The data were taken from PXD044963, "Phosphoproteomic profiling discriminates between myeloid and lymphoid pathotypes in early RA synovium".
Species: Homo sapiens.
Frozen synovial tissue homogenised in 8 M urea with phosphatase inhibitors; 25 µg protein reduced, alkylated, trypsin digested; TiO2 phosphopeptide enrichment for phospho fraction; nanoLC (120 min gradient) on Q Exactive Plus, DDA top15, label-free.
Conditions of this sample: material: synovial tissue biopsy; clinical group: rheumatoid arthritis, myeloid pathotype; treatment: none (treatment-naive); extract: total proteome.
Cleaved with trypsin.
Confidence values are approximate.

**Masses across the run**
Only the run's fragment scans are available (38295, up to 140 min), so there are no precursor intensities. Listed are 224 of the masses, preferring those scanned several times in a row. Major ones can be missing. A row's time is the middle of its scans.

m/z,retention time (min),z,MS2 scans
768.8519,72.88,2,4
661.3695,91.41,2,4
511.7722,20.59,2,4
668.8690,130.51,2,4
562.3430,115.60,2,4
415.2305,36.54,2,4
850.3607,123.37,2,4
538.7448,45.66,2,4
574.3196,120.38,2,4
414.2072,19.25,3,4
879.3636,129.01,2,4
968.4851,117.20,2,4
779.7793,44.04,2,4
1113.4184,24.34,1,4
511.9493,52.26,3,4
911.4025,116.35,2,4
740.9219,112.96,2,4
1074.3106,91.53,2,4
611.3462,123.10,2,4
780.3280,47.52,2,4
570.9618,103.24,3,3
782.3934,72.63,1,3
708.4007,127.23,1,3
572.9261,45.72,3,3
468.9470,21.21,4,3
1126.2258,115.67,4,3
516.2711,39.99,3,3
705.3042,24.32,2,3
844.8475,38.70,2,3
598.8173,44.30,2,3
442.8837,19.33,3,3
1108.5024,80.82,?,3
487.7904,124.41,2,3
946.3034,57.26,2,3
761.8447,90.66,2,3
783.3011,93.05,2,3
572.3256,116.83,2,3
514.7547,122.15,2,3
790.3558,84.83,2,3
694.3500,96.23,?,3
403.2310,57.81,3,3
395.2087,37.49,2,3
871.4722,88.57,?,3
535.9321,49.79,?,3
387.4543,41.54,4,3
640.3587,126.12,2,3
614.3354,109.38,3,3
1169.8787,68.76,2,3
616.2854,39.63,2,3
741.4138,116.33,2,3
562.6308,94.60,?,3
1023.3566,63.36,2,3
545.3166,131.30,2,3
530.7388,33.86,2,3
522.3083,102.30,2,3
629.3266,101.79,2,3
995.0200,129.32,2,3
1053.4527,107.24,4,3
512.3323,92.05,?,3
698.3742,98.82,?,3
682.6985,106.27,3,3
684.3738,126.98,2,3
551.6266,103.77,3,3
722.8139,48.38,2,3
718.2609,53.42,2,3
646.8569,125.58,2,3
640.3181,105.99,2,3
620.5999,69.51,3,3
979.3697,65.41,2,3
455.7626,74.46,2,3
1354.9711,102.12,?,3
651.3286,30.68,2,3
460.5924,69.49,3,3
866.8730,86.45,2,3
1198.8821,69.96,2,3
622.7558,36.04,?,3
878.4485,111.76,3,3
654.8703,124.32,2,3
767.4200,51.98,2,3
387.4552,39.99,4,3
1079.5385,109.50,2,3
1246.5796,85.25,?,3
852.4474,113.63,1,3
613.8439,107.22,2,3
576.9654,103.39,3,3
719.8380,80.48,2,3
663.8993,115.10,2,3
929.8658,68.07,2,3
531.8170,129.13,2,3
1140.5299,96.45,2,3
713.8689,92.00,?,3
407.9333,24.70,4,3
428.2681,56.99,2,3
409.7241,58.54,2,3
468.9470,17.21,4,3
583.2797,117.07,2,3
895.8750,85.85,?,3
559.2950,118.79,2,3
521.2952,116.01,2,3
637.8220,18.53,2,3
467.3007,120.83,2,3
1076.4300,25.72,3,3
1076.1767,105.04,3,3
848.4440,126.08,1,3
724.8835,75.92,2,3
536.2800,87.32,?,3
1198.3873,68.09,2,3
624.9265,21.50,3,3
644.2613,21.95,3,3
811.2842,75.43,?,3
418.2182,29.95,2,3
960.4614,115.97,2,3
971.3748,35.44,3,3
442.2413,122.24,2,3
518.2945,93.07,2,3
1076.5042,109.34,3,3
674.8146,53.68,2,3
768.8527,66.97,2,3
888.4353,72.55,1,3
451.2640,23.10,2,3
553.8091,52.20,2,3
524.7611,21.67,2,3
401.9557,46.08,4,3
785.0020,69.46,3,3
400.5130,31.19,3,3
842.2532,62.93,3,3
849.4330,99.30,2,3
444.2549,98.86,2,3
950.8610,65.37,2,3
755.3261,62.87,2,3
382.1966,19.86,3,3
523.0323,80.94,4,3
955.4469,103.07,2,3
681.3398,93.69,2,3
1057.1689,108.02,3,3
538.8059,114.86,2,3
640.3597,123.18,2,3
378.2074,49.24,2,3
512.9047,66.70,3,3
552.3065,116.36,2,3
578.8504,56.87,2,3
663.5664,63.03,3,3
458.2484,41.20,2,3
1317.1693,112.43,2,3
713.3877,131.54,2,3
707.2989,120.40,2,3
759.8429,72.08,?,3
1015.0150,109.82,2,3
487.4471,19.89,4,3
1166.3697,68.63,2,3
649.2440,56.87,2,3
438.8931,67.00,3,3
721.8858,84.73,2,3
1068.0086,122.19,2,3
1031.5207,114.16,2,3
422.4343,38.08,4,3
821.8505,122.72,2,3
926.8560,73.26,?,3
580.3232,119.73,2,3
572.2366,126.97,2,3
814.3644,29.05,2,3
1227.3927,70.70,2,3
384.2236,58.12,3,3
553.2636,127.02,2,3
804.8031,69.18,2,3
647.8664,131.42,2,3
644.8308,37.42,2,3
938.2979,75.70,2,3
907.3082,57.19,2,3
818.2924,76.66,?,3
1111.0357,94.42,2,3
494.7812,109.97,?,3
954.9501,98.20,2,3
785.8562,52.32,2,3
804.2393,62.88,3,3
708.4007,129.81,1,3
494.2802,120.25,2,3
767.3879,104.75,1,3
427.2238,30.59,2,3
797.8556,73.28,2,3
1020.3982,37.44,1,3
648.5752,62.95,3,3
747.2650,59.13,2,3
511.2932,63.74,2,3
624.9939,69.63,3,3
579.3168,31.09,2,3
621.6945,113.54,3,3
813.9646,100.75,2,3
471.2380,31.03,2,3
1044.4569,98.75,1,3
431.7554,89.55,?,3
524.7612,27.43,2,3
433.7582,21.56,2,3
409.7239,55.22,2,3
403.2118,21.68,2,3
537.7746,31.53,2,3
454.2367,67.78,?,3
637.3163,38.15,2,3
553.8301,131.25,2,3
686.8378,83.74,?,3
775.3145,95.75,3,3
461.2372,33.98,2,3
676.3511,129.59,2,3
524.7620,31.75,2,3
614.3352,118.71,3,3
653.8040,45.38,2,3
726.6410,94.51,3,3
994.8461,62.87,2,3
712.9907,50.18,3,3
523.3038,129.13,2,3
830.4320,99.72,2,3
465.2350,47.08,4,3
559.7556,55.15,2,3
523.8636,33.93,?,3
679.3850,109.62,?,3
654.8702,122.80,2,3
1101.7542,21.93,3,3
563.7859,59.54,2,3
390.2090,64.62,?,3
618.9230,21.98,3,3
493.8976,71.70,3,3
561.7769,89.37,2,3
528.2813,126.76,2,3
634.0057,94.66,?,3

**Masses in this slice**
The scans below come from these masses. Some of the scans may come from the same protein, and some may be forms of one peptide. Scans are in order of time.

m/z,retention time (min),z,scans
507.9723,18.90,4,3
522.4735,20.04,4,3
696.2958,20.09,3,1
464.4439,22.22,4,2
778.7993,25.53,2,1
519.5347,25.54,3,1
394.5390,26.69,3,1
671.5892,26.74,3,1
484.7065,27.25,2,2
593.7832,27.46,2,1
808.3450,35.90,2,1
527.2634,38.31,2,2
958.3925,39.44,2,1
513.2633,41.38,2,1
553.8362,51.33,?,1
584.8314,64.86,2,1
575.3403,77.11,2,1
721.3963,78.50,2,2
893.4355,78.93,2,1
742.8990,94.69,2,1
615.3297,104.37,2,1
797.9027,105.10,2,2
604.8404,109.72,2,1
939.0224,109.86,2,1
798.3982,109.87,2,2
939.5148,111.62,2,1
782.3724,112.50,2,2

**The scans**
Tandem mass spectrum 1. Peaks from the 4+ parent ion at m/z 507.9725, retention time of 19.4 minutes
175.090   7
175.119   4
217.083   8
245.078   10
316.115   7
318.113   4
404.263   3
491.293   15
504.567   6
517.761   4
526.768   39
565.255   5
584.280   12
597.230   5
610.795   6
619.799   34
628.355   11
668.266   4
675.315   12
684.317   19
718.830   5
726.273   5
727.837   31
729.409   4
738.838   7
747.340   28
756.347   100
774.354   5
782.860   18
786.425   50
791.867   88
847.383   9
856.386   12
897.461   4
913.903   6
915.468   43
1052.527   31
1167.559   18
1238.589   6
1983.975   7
What each peak is: 175.119 y1 +R | 404.263 y3 +TK | 491.293 y4 +S | 628.355 y5 +H | 729.409 y6 +T | 786.425 y7 +G | 915.468 y8 +E | 1052.527 y9 +H | 526.768 y9^2+ | 1167.559 y10 +D | 584.280 y10^2+ | 1238.589 y11 +A | 619.799 y11^2+ | 684.317 y12^2+ +E | 727.837 y13^2+ +S | 756.347 y14^2+ +G | 504.567 y14^3+ | 791.867 y15^2+ +A | 856.386 y16^2+ +E | 913.903 y17^2+ +D | 318.113 b3 +MAD | 897.461 y8-H2O | 517.761 y9-H2O^2+ | 610.795 y11-H2O^2+ | 675.315 y12-H2O^2+ | 718.830 y13-H2O^2+ | 747.340 y14-H2O^2+ | 782.860 y15-H2O^2+ | 847.383 y16-H2O^2+ | 175.090 a2 | 217.083 int SE | 245.078 int DE | 316.115 int ADE
Leading candidate: MADEAGSEADHEGTHSTKR [99%]

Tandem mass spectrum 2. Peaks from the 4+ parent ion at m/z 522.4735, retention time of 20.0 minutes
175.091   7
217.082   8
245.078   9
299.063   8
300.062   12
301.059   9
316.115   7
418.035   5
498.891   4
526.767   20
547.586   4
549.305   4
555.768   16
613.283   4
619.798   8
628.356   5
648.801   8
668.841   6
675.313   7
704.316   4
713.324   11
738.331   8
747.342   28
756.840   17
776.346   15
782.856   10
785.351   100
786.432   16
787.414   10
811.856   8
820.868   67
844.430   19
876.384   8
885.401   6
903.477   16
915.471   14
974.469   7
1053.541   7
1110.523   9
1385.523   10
Compared with scan 1, this peptide measures about 58.00 Da heavier. Shifted by that mass, divided by the ion's charge: scan 1's y4 to 549.305, y6 to 787.414, y7 to 844.430, y9 to 1110.523, y9^2+ to 555.768.
What each peak is: 549.305 y4 | 787.414 y6 +TH | 844.430 y7 +G | 1110.523 y9 +HE | 555.768 y9^2+ | 613.283 y10^2+ +D | 648.801 y11^2+ +A | 713.324 y12^2+ +E | 756.840 y13^2+ +S | 785.351 y14^2+ +G | 820.868 y15^2+ +A | 547.586 y15^3+ | 885.401 y16^2+ +E | 704.316 y12-H2O^2+ | 776.346 y14-H2O^2+ | 811.856 y15-H2O^2+ | 876.384 y16-H2O^2+ | 175.091 a2 | 217.082 int SE | 245.078 int DE | 316.115 int ADE
Leading candidate: MADEAGSEADHEGTHSTK(+58.01)R [65%]

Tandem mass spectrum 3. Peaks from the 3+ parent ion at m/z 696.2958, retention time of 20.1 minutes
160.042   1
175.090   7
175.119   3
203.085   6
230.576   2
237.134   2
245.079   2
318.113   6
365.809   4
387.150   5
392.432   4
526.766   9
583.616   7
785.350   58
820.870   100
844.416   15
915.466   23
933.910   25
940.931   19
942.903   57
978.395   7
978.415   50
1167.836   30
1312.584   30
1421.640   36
What each peak is: -
Leading candidate: no confident match

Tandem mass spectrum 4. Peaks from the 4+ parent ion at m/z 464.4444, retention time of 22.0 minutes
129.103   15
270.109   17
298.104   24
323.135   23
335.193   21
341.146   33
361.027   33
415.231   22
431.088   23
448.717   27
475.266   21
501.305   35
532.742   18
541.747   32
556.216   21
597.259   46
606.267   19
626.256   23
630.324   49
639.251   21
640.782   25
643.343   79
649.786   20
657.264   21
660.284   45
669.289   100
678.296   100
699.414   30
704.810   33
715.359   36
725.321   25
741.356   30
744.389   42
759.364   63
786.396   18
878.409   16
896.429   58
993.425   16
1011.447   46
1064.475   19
What each peak is: -
Leading candidate: no confident match

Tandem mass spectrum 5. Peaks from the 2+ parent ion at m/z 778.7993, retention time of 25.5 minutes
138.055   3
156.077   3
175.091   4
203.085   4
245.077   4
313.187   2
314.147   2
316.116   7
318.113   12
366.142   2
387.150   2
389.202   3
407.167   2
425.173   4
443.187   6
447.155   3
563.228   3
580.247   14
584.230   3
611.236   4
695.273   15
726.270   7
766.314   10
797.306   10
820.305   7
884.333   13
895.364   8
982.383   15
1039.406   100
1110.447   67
Relative to scan 1, this peptide measures about 472.28 Da lighter. Shared peaks include that scan's b3. Shifted by that mass: scan 1's y5 to 156.077 (y1 here), y7 to 314.147 (y3 here), y8 to 443.187 (y4 here), y9 to 580.247 (y5 here), y10 to 695.273 (y6 here).
What each peak is: 156.077 y1 +H | 314.147 y3 +GT | 443.187 y4 +E | 580.247 y5 +H | 695.273 y6 +D | 766.314 y7 +A | 895.364 y8 +E | 982.383 y9 +S | 1039.406 y10 +G | 1110.447 y11 +A | 203.085 b2 +MA | 318.113 b3 +D | 447.155 b4 +E | 425.173 y4-H2O | 611.236 y12-H2O^2+ | 175.091 a2 | 245.077 int DE | 316.116 int ADE | 387.150 int ADEA
Leading candidate: MADEAGSEADHEGTH [99%]

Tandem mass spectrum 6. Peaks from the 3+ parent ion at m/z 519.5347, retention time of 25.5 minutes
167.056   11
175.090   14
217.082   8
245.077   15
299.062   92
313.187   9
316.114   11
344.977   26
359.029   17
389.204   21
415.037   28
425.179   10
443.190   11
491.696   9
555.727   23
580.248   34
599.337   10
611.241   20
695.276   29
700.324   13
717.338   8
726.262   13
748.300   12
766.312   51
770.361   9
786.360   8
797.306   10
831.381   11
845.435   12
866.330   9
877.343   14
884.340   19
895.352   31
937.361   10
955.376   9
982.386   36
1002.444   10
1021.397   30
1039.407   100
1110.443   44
The same neutral mass as scan 5, in a different charge state and at about the same time. Shared peaks include that scan's y4, y5, y6, y7, y8, y9, y10 and y11.
What each peak is: 443.190 y4 | 580.248 y5 +H | 695.276 y6 +D | 766.312 y7 +A | 895.352 y8 +E | 982.386 y9 +S | 491.696 y9^2+ | 1039.407 y10 +G | 1110.443 y11 +A | 555.727 y11^2+ | 425.179 y4-H2O | 748.300 y7-H2O | 877.343 y8-H2O | 1021.397 y10-H2O | 611.241 y12-H2O^2+ | 175.090 a2 | 217.082 int SE | 245.077 int DE | 316.114 int ADE
Leading candidate: MADEAGSEADHEGTH [99%]

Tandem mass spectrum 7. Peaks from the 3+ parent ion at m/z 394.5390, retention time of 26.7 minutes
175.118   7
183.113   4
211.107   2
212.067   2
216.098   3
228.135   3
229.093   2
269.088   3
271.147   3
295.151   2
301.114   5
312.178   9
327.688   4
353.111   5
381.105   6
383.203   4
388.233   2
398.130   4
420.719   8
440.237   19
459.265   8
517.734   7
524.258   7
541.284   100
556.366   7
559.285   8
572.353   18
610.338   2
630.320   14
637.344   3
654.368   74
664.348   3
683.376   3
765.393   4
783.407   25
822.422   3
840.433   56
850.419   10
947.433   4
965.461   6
What each peak is: 175.118 y1 +R | 312.178 y2 +H | 440.237 y3 +Q | 541.284 y4 +T | 271.147 y4^2+ | 654.368 y5 +I | 327.688 y5^2+ | 783.407 y6 +E | 840.433 y7 +G | 420.719 y7^2+ | 228.135 b2 +LN | 295.151 y2-NH3 | 524.258 y4-NH3 | 637.344 y5-NH3 | 765.393 y6-H2O | 383.203 y6-H2O^2+ | 822.422 y7-H2O | 211.107 b2-NH3 | 229.093 int NN | 301.114 int NGE
Leading candidate: LNNGEITQHR [99%]

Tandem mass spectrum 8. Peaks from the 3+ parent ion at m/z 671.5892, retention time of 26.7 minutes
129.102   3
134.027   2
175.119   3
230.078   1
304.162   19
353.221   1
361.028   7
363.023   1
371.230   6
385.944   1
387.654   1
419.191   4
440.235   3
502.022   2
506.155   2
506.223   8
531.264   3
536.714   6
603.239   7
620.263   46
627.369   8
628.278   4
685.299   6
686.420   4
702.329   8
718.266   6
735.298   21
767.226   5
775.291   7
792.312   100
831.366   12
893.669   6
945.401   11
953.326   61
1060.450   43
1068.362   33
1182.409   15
What each peak is: -
Leading candidate: no confident match

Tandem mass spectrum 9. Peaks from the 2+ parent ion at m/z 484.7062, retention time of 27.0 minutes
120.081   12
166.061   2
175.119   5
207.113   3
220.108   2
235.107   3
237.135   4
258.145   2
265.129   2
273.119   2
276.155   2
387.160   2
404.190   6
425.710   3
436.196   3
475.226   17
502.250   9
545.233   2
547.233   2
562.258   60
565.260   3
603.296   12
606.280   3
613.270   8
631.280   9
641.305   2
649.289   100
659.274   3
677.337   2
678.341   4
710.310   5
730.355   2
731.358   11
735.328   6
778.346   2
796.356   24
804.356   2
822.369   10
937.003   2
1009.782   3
What each peak is: 175.119 y1 +R | 404.190 y3 +NN(+0.98) | 475.226 y4 +A | 562.258 y5 +S | 649.289 y6 +S | 796.356 y7 +F | 273.119 y2-NH3 | 387.160 y3-NH3 | 545.233 y5-NH3 | 631.280 y6-H2O | 778.346 y7-H2O | 207.113 int FS-CO | 235.107 int FS | 120.081 imm(F)
Leading candidate: GDFSSANN(+0.98)R [95%]

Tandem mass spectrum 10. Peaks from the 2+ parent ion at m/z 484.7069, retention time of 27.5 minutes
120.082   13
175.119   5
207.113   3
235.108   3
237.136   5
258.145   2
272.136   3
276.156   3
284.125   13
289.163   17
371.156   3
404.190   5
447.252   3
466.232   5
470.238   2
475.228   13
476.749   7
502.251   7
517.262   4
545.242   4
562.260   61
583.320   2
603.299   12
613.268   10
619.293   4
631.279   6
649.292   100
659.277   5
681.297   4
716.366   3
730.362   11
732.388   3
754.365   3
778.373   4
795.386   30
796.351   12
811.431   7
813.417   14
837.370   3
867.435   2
Same precursor as scan 9 and at about the same time. A modification may sit on another residue here, which would move the fragments between the two sites. The peaks in common include scan 9's y1, y3, y4, y5 and y6.
What each peak is: 175.119 y1 +R | 289.163 y2 +N | 404.190 y3 +N(+0.98) | 475.228 y4 +A | 562.260 y5 +S | 649.292 y6 +S | 272.136 y2-NH3 | 631.279 y6-H2O | 207.113 int FS-CO | 235.108 int FS | 120.082 imm(F)
Leading candidate: GDFSSAN(+0.98)NR [99%]

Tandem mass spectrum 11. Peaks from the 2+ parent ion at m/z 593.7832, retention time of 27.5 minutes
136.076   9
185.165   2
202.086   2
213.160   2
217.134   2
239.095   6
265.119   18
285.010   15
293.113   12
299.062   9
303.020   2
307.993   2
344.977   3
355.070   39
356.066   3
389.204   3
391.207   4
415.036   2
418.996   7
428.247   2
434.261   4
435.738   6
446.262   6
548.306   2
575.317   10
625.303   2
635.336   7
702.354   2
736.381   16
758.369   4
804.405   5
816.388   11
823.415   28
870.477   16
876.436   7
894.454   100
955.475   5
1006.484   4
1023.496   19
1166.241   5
What each peak is: 434.261 y4 | 548.306 y5 +N | 635.336 y6 +S | 736.381 y7 +T | 823.415 y8 +S | 894.454 y9 +A | 1023.496 y10 +Q(+0.98) | 293.113 b2 +YQ(+0.98) | 876.436 y9-H2O | 265.119 a2 | 136.076 imm(Y)
Leading candidate: YQ(+0.98)ASTSNTVSK [99%]

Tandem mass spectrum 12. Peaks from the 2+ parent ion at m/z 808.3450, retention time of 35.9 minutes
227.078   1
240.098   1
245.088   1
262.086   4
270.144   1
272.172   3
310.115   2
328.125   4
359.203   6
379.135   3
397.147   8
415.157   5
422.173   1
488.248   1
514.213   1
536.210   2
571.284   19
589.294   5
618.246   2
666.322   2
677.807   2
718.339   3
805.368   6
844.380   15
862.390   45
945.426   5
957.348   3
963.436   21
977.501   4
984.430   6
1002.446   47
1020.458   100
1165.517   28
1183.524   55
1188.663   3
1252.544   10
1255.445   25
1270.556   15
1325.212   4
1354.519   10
What each peak is: 272.172 y2 +PR | 359.203 y3 +S | 488.248 y4 +E | 589.294 y5 +T | 718.339 y6 +E | 805.368 y7 +S | 862.390 y8 +G | 963.436 y9 +T | 1020.458 y10 +G | 1183.524 y11 +Y | 1270.556 y12 +S | 245.088 b3 +(+43.01)-GGS | 571.284 y5-H2O | 844.380 y8-H2O | 945.426 y9-H2O | 1002.446 y10-H2O | 1165.517 y11-H2O | 1252.544 y12-H2O | 227.078 b3-H2O | 328.125 b4-H2O | 415.157 b5-H2O
Leading candidate: (+43.01)-GGSTSYGTGSETESPR [85%]

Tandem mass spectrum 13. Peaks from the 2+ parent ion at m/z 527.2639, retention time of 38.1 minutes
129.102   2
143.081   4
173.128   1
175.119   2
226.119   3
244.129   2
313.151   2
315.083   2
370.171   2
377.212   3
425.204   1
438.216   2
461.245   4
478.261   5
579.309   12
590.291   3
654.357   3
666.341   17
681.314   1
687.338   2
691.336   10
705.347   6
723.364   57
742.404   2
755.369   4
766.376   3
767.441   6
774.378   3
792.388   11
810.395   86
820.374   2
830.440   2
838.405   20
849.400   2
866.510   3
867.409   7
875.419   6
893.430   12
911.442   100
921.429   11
What each peak is: 175.119 y1 +R | 377.212 y3 +TT | 478.261 y4 +T | 579.309 y5 +T | 666.341 y6 +S | 723.364 y7 +G | 810.395 y8 +S | 911.442 y9 +T | 143.081 b1 +(+43.01)-V | 244.129 b2 +T | 705.347 y7-H2O | 792.388 y8-H2O | 893.430 y9-H2O | 226.119 b2-H2O | 313.151 b3-H2O | 370.171 b4-H2O
Leading candidate: (+43.01)-VTSGSTTTTR [85%]

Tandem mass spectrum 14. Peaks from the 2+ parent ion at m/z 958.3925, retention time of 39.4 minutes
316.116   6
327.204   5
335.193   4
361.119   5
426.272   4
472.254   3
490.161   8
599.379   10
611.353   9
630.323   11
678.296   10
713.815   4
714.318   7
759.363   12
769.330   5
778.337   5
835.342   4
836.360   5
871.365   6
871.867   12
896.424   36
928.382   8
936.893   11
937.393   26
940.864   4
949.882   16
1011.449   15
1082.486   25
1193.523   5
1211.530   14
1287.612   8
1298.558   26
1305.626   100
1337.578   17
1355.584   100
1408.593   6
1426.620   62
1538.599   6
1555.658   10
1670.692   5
What each peak is: 335.193 y3 +STK | 472.254 y4 +H | 630.323 y6 +GT | 759.363 y7 +E | 896.424 y8 +H | 1011.449 y9 +D | 1082.486 y10 +A | 1211.530 y11 +E | 1298.558 y12 +S | 1355.584 y13 +G | 678.296 y13^2+ | 1426.620 y14 +A | 713.815 y14^2+ | 1555.658 y15 +E | 778.337 y15^2+ | 1670.692 y16 +D | 871.365 y17^2+ +A | 361.119 b3 +(+43.01)-MAD | 490.161 b4 +E | 1193.523 y11-H2O | 1337.578 y13-H2O | 769.330 y15-H2O^2+ | 949.882 parent-NH3^2+ | 316.116 int ADE
Leading candidate: (+43.01)-MADEAGSEADHEGTHSTK [90%]

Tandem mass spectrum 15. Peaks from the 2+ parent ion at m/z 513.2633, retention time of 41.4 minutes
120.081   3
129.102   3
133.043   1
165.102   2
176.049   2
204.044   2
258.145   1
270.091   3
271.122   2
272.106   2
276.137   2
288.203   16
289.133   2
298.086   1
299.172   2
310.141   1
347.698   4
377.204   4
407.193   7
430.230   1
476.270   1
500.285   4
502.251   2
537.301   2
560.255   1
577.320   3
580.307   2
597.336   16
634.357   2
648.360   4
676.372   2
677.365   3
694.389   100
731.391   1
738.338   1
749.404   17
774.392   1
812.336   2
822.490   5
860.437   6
What each peak is: 288.203 y2 +IR | 500.285 y4 +PD | 597.336 y5 +P | 299.172 y5^2+ | 694.389 y6 +P | 347.698 y6^2+ | 822.490 y7 +K | 204.044 b1 +(+43.01)-C(+57.02) | 580.307 y5-NH3 | 676.372 y6-H2O | 677.365 y6-NH3 | 176.049 a1 | 310.141 int PPD | 407.193 int PPPD | 133.043 imm(C(cam))
Leading candidate: (+43.01)-C(+57.02)KPPPDIR [90%]

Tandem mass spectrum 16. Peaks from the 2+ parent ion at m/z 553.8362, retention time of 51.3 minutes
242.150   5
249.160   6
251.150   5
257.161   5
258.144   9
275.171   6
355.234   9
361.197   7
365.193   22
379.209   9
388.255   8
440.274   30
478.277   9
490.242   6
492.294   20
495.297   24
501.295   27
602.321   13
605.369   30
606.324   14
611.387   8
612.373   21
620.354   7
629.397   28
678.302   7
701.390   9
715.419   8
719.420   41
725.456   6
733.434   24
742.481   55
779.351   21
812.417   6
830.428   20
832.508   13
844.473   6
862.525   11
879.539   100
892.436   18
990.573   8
What each peak is: 275.171 y2 +QK | 388.255 y3 +L | 629.397 y5 +QL | 742.481 y6 +I | 879.539 y7 +H | 440.274 y7^2+ | 365.193 b3 +VQH | 478.277 b4 +I | 719.420 b6 +QL | 832.508 b7 +L | 257.161 y2-H2O | 258.144 y2-NH3 | 612.373 y5-NH3 | 725.456 y6-NH3 | 990.573 y8-NH3 | 242.150 int IQ | 251.150 int HI | 355.234 int IQL | 379.209 int QHI | 492.294 int HIQL
Leading candidate: VQHIQLLQK [99%]

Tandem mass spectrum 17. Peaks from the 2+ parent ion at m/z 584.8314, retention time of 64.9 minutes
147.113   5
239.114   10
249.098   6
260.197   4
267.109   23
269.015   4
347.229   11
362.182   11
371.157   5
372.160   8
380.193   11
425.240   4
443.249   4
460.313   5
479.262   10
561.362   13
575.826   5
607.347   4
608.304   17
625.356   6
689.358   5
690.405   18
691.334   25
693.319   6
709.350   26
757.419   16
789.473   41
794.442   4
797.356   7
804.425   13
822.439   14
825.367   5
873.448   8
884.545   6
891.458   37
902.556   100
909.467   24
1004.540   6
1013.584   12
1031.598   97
What each peak is: 147.113 y1 +K | 260.197 y2 +L | 347.229 y3 +S | 460.313 y4 +L | 561.362 y5 +T | 690.405 y6 +Q(+0.98) | 789.473 y7 +V | 902.556 y8 +I | 1031.598 y9 +E | 267.109 b2 +HE | 380.193 b3 +I | 479.262 b4 +V | 608.304 b5 +Q(+0.98) | 709.350 b6 +T | 822.439 b7 +L | 909.467 b8 +S | 884.545 y8-H2O | 1013.584 y9-H2O | 249.098 b2-H2O | 362.182 b3-H2O | 804.425 b7-H2O | 891.458 b8-H2O | 1004.540 b9-H2O | 239.114 a2 | 794.442 a7 | 575.826 parent-H2O^2+ | 443.249 int IVQ(+0.98)T
Leading candidate: HEIVQ(+0.98)TLSLK [99%]

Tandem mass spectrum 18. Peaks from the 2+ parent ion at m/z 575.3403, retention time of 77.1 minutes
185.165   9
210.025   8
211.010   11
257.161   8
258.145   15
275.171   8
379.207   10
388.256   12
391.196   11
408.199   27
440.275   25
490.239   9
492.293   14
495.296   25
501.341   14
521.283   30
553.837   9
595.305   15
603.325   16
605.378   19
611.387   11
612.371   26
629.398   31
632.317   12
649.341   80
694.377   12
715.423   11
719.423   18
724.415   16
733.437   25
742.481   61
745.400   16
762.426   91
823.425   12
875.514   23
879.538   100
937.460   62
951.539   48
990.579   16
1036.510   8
Against scan 16, the neutral mass is about 43.01 Da heavier. The peaks in common include that scan's y2, y3, y5, y6, y7 and y7^2+. Moved by the same mass: that scan's b3 to 408.199, b4 to 521.283, b6 to 762.426, b7 to 875.514.
What each peak is: 275.171 y2 +QK | 388.256 y3 +L | 501.341 y4 +L | 629.398 y5 +Q | 742.481 y6 +I | 879.538 y7 +H | 440.275 y7^2+ | 408.199 b3 +(+43.01)-VQH | 521.283 b4 +I | 649.341 b5 +Q | 762.426 b6 +L | 875.514 b7 +L | 257.161 y2-H2O | 258.145 y2-NH3 | 612.371 y5-NH3 | 990.579 y8-NH3 | 632.317 b5-NH3 | 745.400 b6-NH3 | 379.207 int QHI | 492.293 int HIQL
Leading candidate: (+43.01)-VQHIQLLQK [90%]

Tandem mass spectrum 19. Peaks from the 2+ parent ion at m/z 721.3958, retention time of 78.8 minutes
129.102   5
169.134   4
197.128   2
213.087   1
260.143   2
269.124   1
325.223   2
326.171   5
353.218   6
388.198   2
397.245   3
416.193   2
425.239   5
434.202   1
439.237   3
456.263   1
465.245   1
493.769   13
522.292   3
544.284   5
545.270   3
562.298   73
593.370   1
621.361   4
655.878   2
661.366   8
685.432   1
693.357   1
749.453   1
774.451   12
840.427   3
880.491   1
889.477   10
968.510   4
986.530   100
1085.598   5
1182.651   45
What each peak is: 465.245 y4 | 562.298 y5 +P | 661.366 y6 +V | 774.451 y7 +L | 889.477 y8 +D | 986.530 y9 +P | 493.769 y9^2+ | 1085.598 y10 +V | 1182.651 y11 +P | 655.878 y12^2+ +K | 260.143 b2 +MK | 456.263 b4 +PV | 880.491 b8 | 129.102 y1-H2O | 545.270 y5-NH3 | 439.237 b4-NH3 | 169.134 int PV-CO | 197.128 int PV | 213.087 int PD | 269.124 int PGN | 325.223 int KPV | 326.171 int PDL | 416.193 int PGNF | 425.239 int VPDL | 522.292 int PVPDL | 621.361 int PVPDLV
Leading candidate: MKPVPDLVPGNFK [99%]

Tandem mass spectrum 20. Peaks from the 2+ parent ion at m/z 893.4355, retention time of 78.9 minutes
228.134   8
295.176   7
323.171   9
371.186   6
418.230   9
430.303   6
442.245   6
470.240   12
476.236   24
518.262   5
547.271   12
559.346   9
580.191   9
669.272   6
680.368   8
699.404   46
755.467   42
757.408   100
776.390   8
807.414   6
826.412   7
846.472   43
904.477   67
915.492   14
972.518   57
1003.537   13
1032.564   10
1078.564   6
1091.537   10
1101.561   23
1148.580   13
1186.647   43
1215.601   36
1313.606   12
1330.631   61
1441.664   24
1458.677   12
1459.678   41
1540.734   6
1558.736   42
What each peak is: 430.303 y4 | 559.346 y5 +E | 755.467 y7 +PV | 915.492 y8 +C(+57.02) | 972.518 y9 +G | 1101.561 y10 +E | 1215.601 y11 +N | 1330.631 y12 +D | 1459.678 y13 +Q(+0.98) | 1558.736 y14 +V | 228.134 b2 +VQ | 1313.606 y12-NH3 | 1441.664 y13-H2O | 1540.734 y14-H2O
Leading candidate: VQVQ(+0.98)DNEGC(+57.02)PVEALVK [95%]

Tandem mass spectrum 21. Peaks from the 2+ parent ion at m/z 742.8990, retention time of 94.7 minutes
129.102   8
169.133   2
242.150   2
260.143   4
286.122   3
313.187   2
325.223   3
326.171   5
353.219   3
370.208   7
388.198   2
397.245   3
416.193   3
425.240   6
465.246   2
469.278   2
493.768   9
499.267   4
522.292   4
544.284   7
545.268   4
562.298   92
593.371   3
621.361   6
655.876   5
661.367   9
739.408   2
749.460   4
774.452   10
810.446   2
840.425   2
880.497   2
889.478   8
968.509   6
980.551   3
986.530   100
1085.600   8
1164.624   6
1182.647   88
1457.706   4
Compared with scan 19, the neutral mass is about 43.01 Da heavier. Shared peaks include that scan's y6, y7, y8, y9, y9^2+, y10, y11 and y12^2+. Shifted by that mass: scan 19's b4 to 499.267.
What each peak is: 465.246 y4 | 562.298 y5 +P | 661.367 y6 +V | 774.452 y7 +L | 889.478 y8 +D | 986.530 y9 +P | 493.768 y9^2+ | 1085.600 y10 +V | 1182.647 y11 +P | 655.876 y12^2+ +K | 499.267 b4 | 129.102 y1-H2O | 545.268 y5-NH3 | 286.122 b2-NH3 | 325.223 int KPV | 326.171 int PDL | 416.193 int PGNF | 425.240 int VPDL | 522.292 int PVPDL | 621.361 int PVPDLV
Leading candidate: (+43.01)-MKPVPDLVPGNFK [85%]

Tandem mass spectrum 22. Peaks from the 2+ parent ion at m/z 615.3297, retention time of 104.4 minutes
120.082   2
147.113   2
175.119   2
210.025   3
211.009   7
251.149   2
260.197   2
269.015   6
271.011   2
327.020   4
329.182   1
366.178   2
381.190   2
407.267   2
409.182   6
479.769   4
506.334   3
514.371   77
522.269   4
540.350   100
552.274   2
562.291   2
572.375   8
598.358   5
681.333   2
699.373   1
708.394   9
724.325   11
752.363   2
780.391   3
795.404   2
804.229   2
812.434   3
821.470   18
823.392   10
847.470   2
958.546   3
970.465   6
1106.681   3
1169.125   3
What each peak is: 147.113 y1 +K | 260.197 y2 +L | 407.267 y3 +F | 506.334 y4 +V | 708.394 y6 +SD | 821.470 y7 +L | 958.546 y8 +H | 479.769 y8^2+ | 409.182 b3 +(+43.01)-DLH | 522.269 b4 +L | 724.325 b6 +SD | 823.392 b7 +V | 970.465 b8 +F | 381.190 a3 | 795.404 a7 | 120.082 imm(F)
Leading candidate: (+43.01)-DLHLSDVFLK [80%]

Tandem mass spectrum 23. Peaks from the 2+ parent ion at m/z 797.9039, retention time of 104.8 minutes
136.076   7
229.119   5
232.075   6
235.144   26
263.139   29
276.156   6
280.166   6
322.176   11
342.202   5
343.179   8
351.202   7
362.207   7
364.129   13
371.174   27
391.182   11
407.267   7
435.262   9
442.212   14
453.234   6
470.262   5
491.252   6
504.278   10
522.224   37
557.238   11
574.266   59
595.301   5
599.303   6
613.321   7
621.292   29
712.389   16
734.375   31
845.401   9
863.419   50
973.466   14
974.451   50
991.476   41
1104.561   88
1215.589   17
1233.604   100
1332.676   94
What each peak is: 276.156 y2 +EK | 391.182 y3 +D | 522.224 y4 +M | 621.292 y5 +V | 734.375 y6 +L | 863.419 y7 +E | 991.476 y8 +Q | 1104.561 y9 +L | 1233.604 y10 +E | 1332.676 y11 +V | 263.139 b2 +VY | 362.207 b3 +V | 491.252 b4 +E | 845.401 y7-H2O | 973.466 y8-H2O | 974.451 y8-NH3 | 1215.589 y10-H2O | 235.144 a2 | 229.119 int VE | 342.202 int VEL | 470.262 int VELQ | 136.076 imm(Y)
Leading candidate: VYVELQELVMDEK [99%]

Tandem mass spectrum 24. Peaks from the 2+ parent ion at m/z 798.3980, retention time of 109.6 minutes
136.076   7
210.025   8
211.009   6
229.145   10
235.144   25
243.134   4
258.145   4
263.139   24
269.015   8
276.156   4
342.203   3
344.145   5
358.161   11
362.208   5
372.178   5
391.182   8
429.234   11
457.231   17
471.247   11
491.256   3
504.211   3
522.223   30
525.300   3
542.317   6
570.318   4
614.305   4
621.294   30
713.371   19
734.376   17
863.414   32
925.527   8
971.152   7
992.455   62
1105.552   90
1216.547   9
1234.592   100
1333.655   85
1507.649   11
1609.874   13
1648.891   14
Relative to scan 23, the neutral mass is about 0.99 Da heavier. The peaks in common include scan 23's b3, b4, y2, y3, y4, y5, y6 and y7. Shifted by that mass: scan 23's y8 to 992.455, y9 to 1105.552, y10 to 1234.592, y11 to 1333.655.
What each peak is: 276.156 y2 +EK | 391.182 y3 +D | 522.223 y4 +M | 621.294 y5 +V | 734.376 y6 +L | 863.414 y7 +E | 992.455 y8 +Q(+0.98) | 1105.552 y9 +L | 1234.592 y10 +E | 1333.655 y11 +V | 263.139 b2 +VY | 362.208 b3 +V | 491.256 b4 +E | 258.145 y2-H2O | 504.211 y4-H2O | 235.144 a2 | 243.134 int EL | 342.203 int VEL | 372.178 int ELQ(+0.98) | 471.247 int VELQ(+0.98) | 136.076 imm(Y)
Leading candidate: VYVELQ(+0.98)ELVMDEK [99%]

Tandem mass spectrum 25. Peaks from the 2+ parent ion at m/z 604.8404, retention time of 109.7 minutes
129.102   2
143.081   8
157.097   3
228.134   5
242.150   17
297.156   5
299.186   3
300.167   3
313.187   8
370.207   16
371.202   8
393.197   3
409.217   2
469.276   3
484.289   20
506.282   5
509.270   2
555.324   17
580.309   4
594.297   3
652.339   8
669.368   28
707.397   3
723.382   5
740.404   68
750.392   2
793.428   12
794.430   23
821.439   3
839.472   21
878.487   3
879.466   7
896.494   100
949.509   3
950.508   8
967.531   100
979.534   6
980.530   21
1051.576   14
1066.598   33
What each peak is: 669.368 y6 | 740.404 y7 +A | 839.472 y8 +V | 967.531 y9 +Q | 242.150 b3 +IAG | 370.207 b4 +Q | 469.276 b5 +V | 652.339 y6-NH3 | 723.382 y7-NH3 | 950.508 y9-NH3 | 143.081 int AA | 228.134 int QV | 313.187 int VAAA
Leading candidate: IAGQVAAAN(+0.98)KKH [55%]

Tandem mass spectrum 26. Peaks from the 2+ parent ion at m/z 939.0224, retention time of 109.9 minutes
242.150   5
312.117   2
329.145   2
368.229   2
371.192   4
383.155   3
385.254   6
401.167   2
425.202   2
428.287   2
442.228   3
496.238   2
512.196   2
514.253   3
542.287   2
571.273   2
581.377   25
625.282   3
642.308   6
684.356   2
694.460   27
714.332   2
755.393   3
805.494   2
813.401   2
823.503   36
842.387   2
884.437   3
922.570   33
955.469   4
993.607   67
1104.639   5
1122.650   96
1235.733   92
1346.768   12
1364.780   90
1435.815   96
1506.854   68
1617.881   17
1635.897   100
What each peak is: 385.254 y3 +PIR | 581.377 y5 +PV | 694.460 y6 +L | 823.503 y7 +E | 922.570 y8 +V | 993.607 y9 +A | 1122.650 y10 +E | 1235.733 y11 +L | 1364.780 y12 +E | 1435.815 y13 +A | 1506.854 y14 +A | 1635.897 y15 +E | 242.150 b2 +LQ | 371.192 b3 +E | 442.228 b4 +A | 642.308 b6 +AE | 755.393 b7 +L | 884.437 b8 +E | 955.469 b9 +A | 368.229 y3-NH3 | 805.494 y7-H2O | 1104.639 y10-H2O | 1346.768 y12-H2O | 1617.881 y15-H2O | 425.202 b4-NH3 | 496.238 b5-NH3 | 625.282 b6-NH3 | 329.145 int QEA | 401.167 int EAAE
Leading candidate: LQEAAELEAVELPVPIR [99%]

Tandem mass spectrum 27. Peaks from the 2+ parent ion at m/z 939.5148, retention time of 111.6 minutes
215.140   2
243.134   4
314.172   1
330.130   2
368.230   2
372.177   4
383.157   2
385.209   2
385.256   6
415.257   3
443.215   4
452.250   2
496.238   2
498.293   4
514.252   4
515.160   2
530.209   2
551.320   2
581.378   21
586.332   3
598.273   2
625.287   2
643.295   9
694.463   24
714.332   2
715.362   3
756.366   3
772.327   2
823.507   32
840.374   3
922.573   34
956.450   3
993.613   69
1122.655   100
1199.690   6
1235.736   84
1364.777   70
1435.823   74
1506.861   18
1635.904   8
Relative to scan 26, this peptide measures about 0.98 Da heavier. Recurring here: scan 26's y8, y9, y10, y11, y12, y13, y14 and y15. Shifted by that mass: that scan's b2 to 243.134, b3 to 372.177, b4 to 443.215, b6 to 643.295.
What each peak is: 385.256 y3 +PIR | 581.378 y5 +PV | 694.463 y6 +L | 823.507 y7 +E | 922.573 y8 +V | 993.613 y9 +A | 1122.655 y10 +E | 1235.736 y11 +L | 1364.777 y12 +E | 1435.823 y13 +A | 1506.861 y14 +A | 1635.904 y15 +E | 243.134 b2 +LQ(+0.98) | 372.177 b3 +E | 443.215 b4 +A | 514.252 b5 +A | 643.295 b6 +E | 368.230 y3-NH3 | 496.238 b5-H2O | 625.287 b6-H2O | 215.140 a2 | 314.172 int AEL | 330.130 int Q(+0.98)EA | 385.209 int AAEL
Leading candidate: LQ(+0.98)EAAELEAVELPVPIR [98%]

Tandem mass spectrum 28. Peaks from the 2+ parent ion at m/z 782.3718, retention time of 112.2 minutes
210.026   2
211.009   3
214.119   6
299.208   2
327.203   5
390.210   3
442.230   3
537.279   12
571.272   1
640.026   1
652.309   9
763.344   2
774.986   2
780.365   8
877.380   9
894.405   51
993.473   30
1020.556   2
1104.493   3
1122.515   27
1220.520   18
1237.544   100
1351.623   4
What each peak is: 390.210 y3 +TNR | 537.279 y4 +F | 652.309 y5 +D | 780.365 y6 +Q | 894.405 y7 +N | 993.473 y8 +V | 1122.515 y9 +E | 1237.544 y10 +D | 214.119 b2 +(+43.01)-GL | 327.203 b3 +I | 442.230 b4 +D | 571.272 b5 +E | 763.344 y6-NH3 | 877.380 y7-NH3 | 1220.520 y10-NH3 | 299.208 a3
Leading candidate: (+43.01)-GLIDEVNQDFTNR [90%]

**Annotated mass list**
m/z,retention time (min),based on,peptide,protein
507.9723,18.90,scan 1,MADEAGSEADHEGTHSTKR,FGA
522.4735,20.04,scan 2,MADEAGSEADHEGTHSTK(+58.01)R (uncertain),"FGA, if the peptide is right"
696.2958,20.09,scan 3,not assigned,-
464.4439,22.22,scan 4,not assigned,-
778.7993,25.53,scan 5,MADEAGSEADHEGTH,FGA
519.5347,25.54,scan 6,MADEAGSEADHEGTH,FGA
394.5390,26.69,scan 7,LNNGEITQHR,C4BPA
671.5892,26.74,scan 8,not assigned,-
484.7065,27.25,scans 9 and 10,GDFSSAN(+0.98)NR,FGA
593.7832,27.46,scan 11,YQ(+0.98)ASTSNTVSK,CAVIN2
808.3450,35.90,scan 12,(+43.01)-GGSTSYGTGSETESPR,FGA
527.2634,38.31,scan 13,(+43.01)-VTSGSTTTTR,FGA
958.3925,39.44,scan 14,(+43.01)-MADEAGSEADHEGTHSTK,FGA
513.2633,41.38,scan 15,(+43.01)-C(+57.02)KPPPDIR,C4BPA
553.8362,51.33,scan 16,VQHIQLLQK,FGA
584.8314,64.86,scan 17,HEIVQ(+0.98)TLSLK,SELENBP1
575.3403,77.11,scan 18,(+43.01)-VQHIQLLQK,FGA
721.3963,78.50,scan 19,MKPVPDLVPGNFK,FGA
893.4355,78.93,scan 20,VQVQ(+0.98)DNEGC(+57.02)PVEALVK,FLNA
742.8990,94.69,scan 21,(+43.01)-MKPVPDLVPGNFK,FGA
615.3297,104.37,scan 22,(+43.01)-DLHLSDVFLK (uncertain),"C6, if the peptide is right"
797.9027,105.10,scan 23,VYVELQELVMDEK,SLC4A1
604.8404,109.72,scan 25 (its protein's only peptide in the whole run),IAGQVAAAN(+0.98)KKH (uncertain),"RPS19, if the peptide is right (rests on one peptide)"
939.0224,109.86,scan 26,LQEAAELEAVELPVPIR,SLC4A1
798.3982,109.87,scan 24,VYVELQ(+0.98)ELVMDEK,SLC4A1
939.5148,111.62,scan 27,LQ(+0.98)EAAELEAVELPVPIR,SLC4A1
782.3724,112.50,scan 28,(+43.01)-GLIDEVNQDFTNR,FGA

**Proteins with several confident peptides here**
- Scans 1, 5, 6, 9, 10, 12, 13, 14, 16, 18, 19, 21 and 28: 9 peptides of Fibrinogen alpha chain (FGA, P02671). These scans cover residues 72-84, 115-123, 149-157, 226-238, 272-287, 449-458 and 603-621 of its 866 residues. Scan 2 may belong here too.
- Scans 7 and 15: 2 peptides of C4b-binding protein alpha chain (C4BPA, P04003). These scans cover residues 175-182 and 370-379 of its 597 residues.
- Scans 23, 24, 26 and 27: 2 peptides of Band 3 anion transport protein (SLC4A1, P02730). These scans cover residues 57-69 and 247-263 of its 911 residues.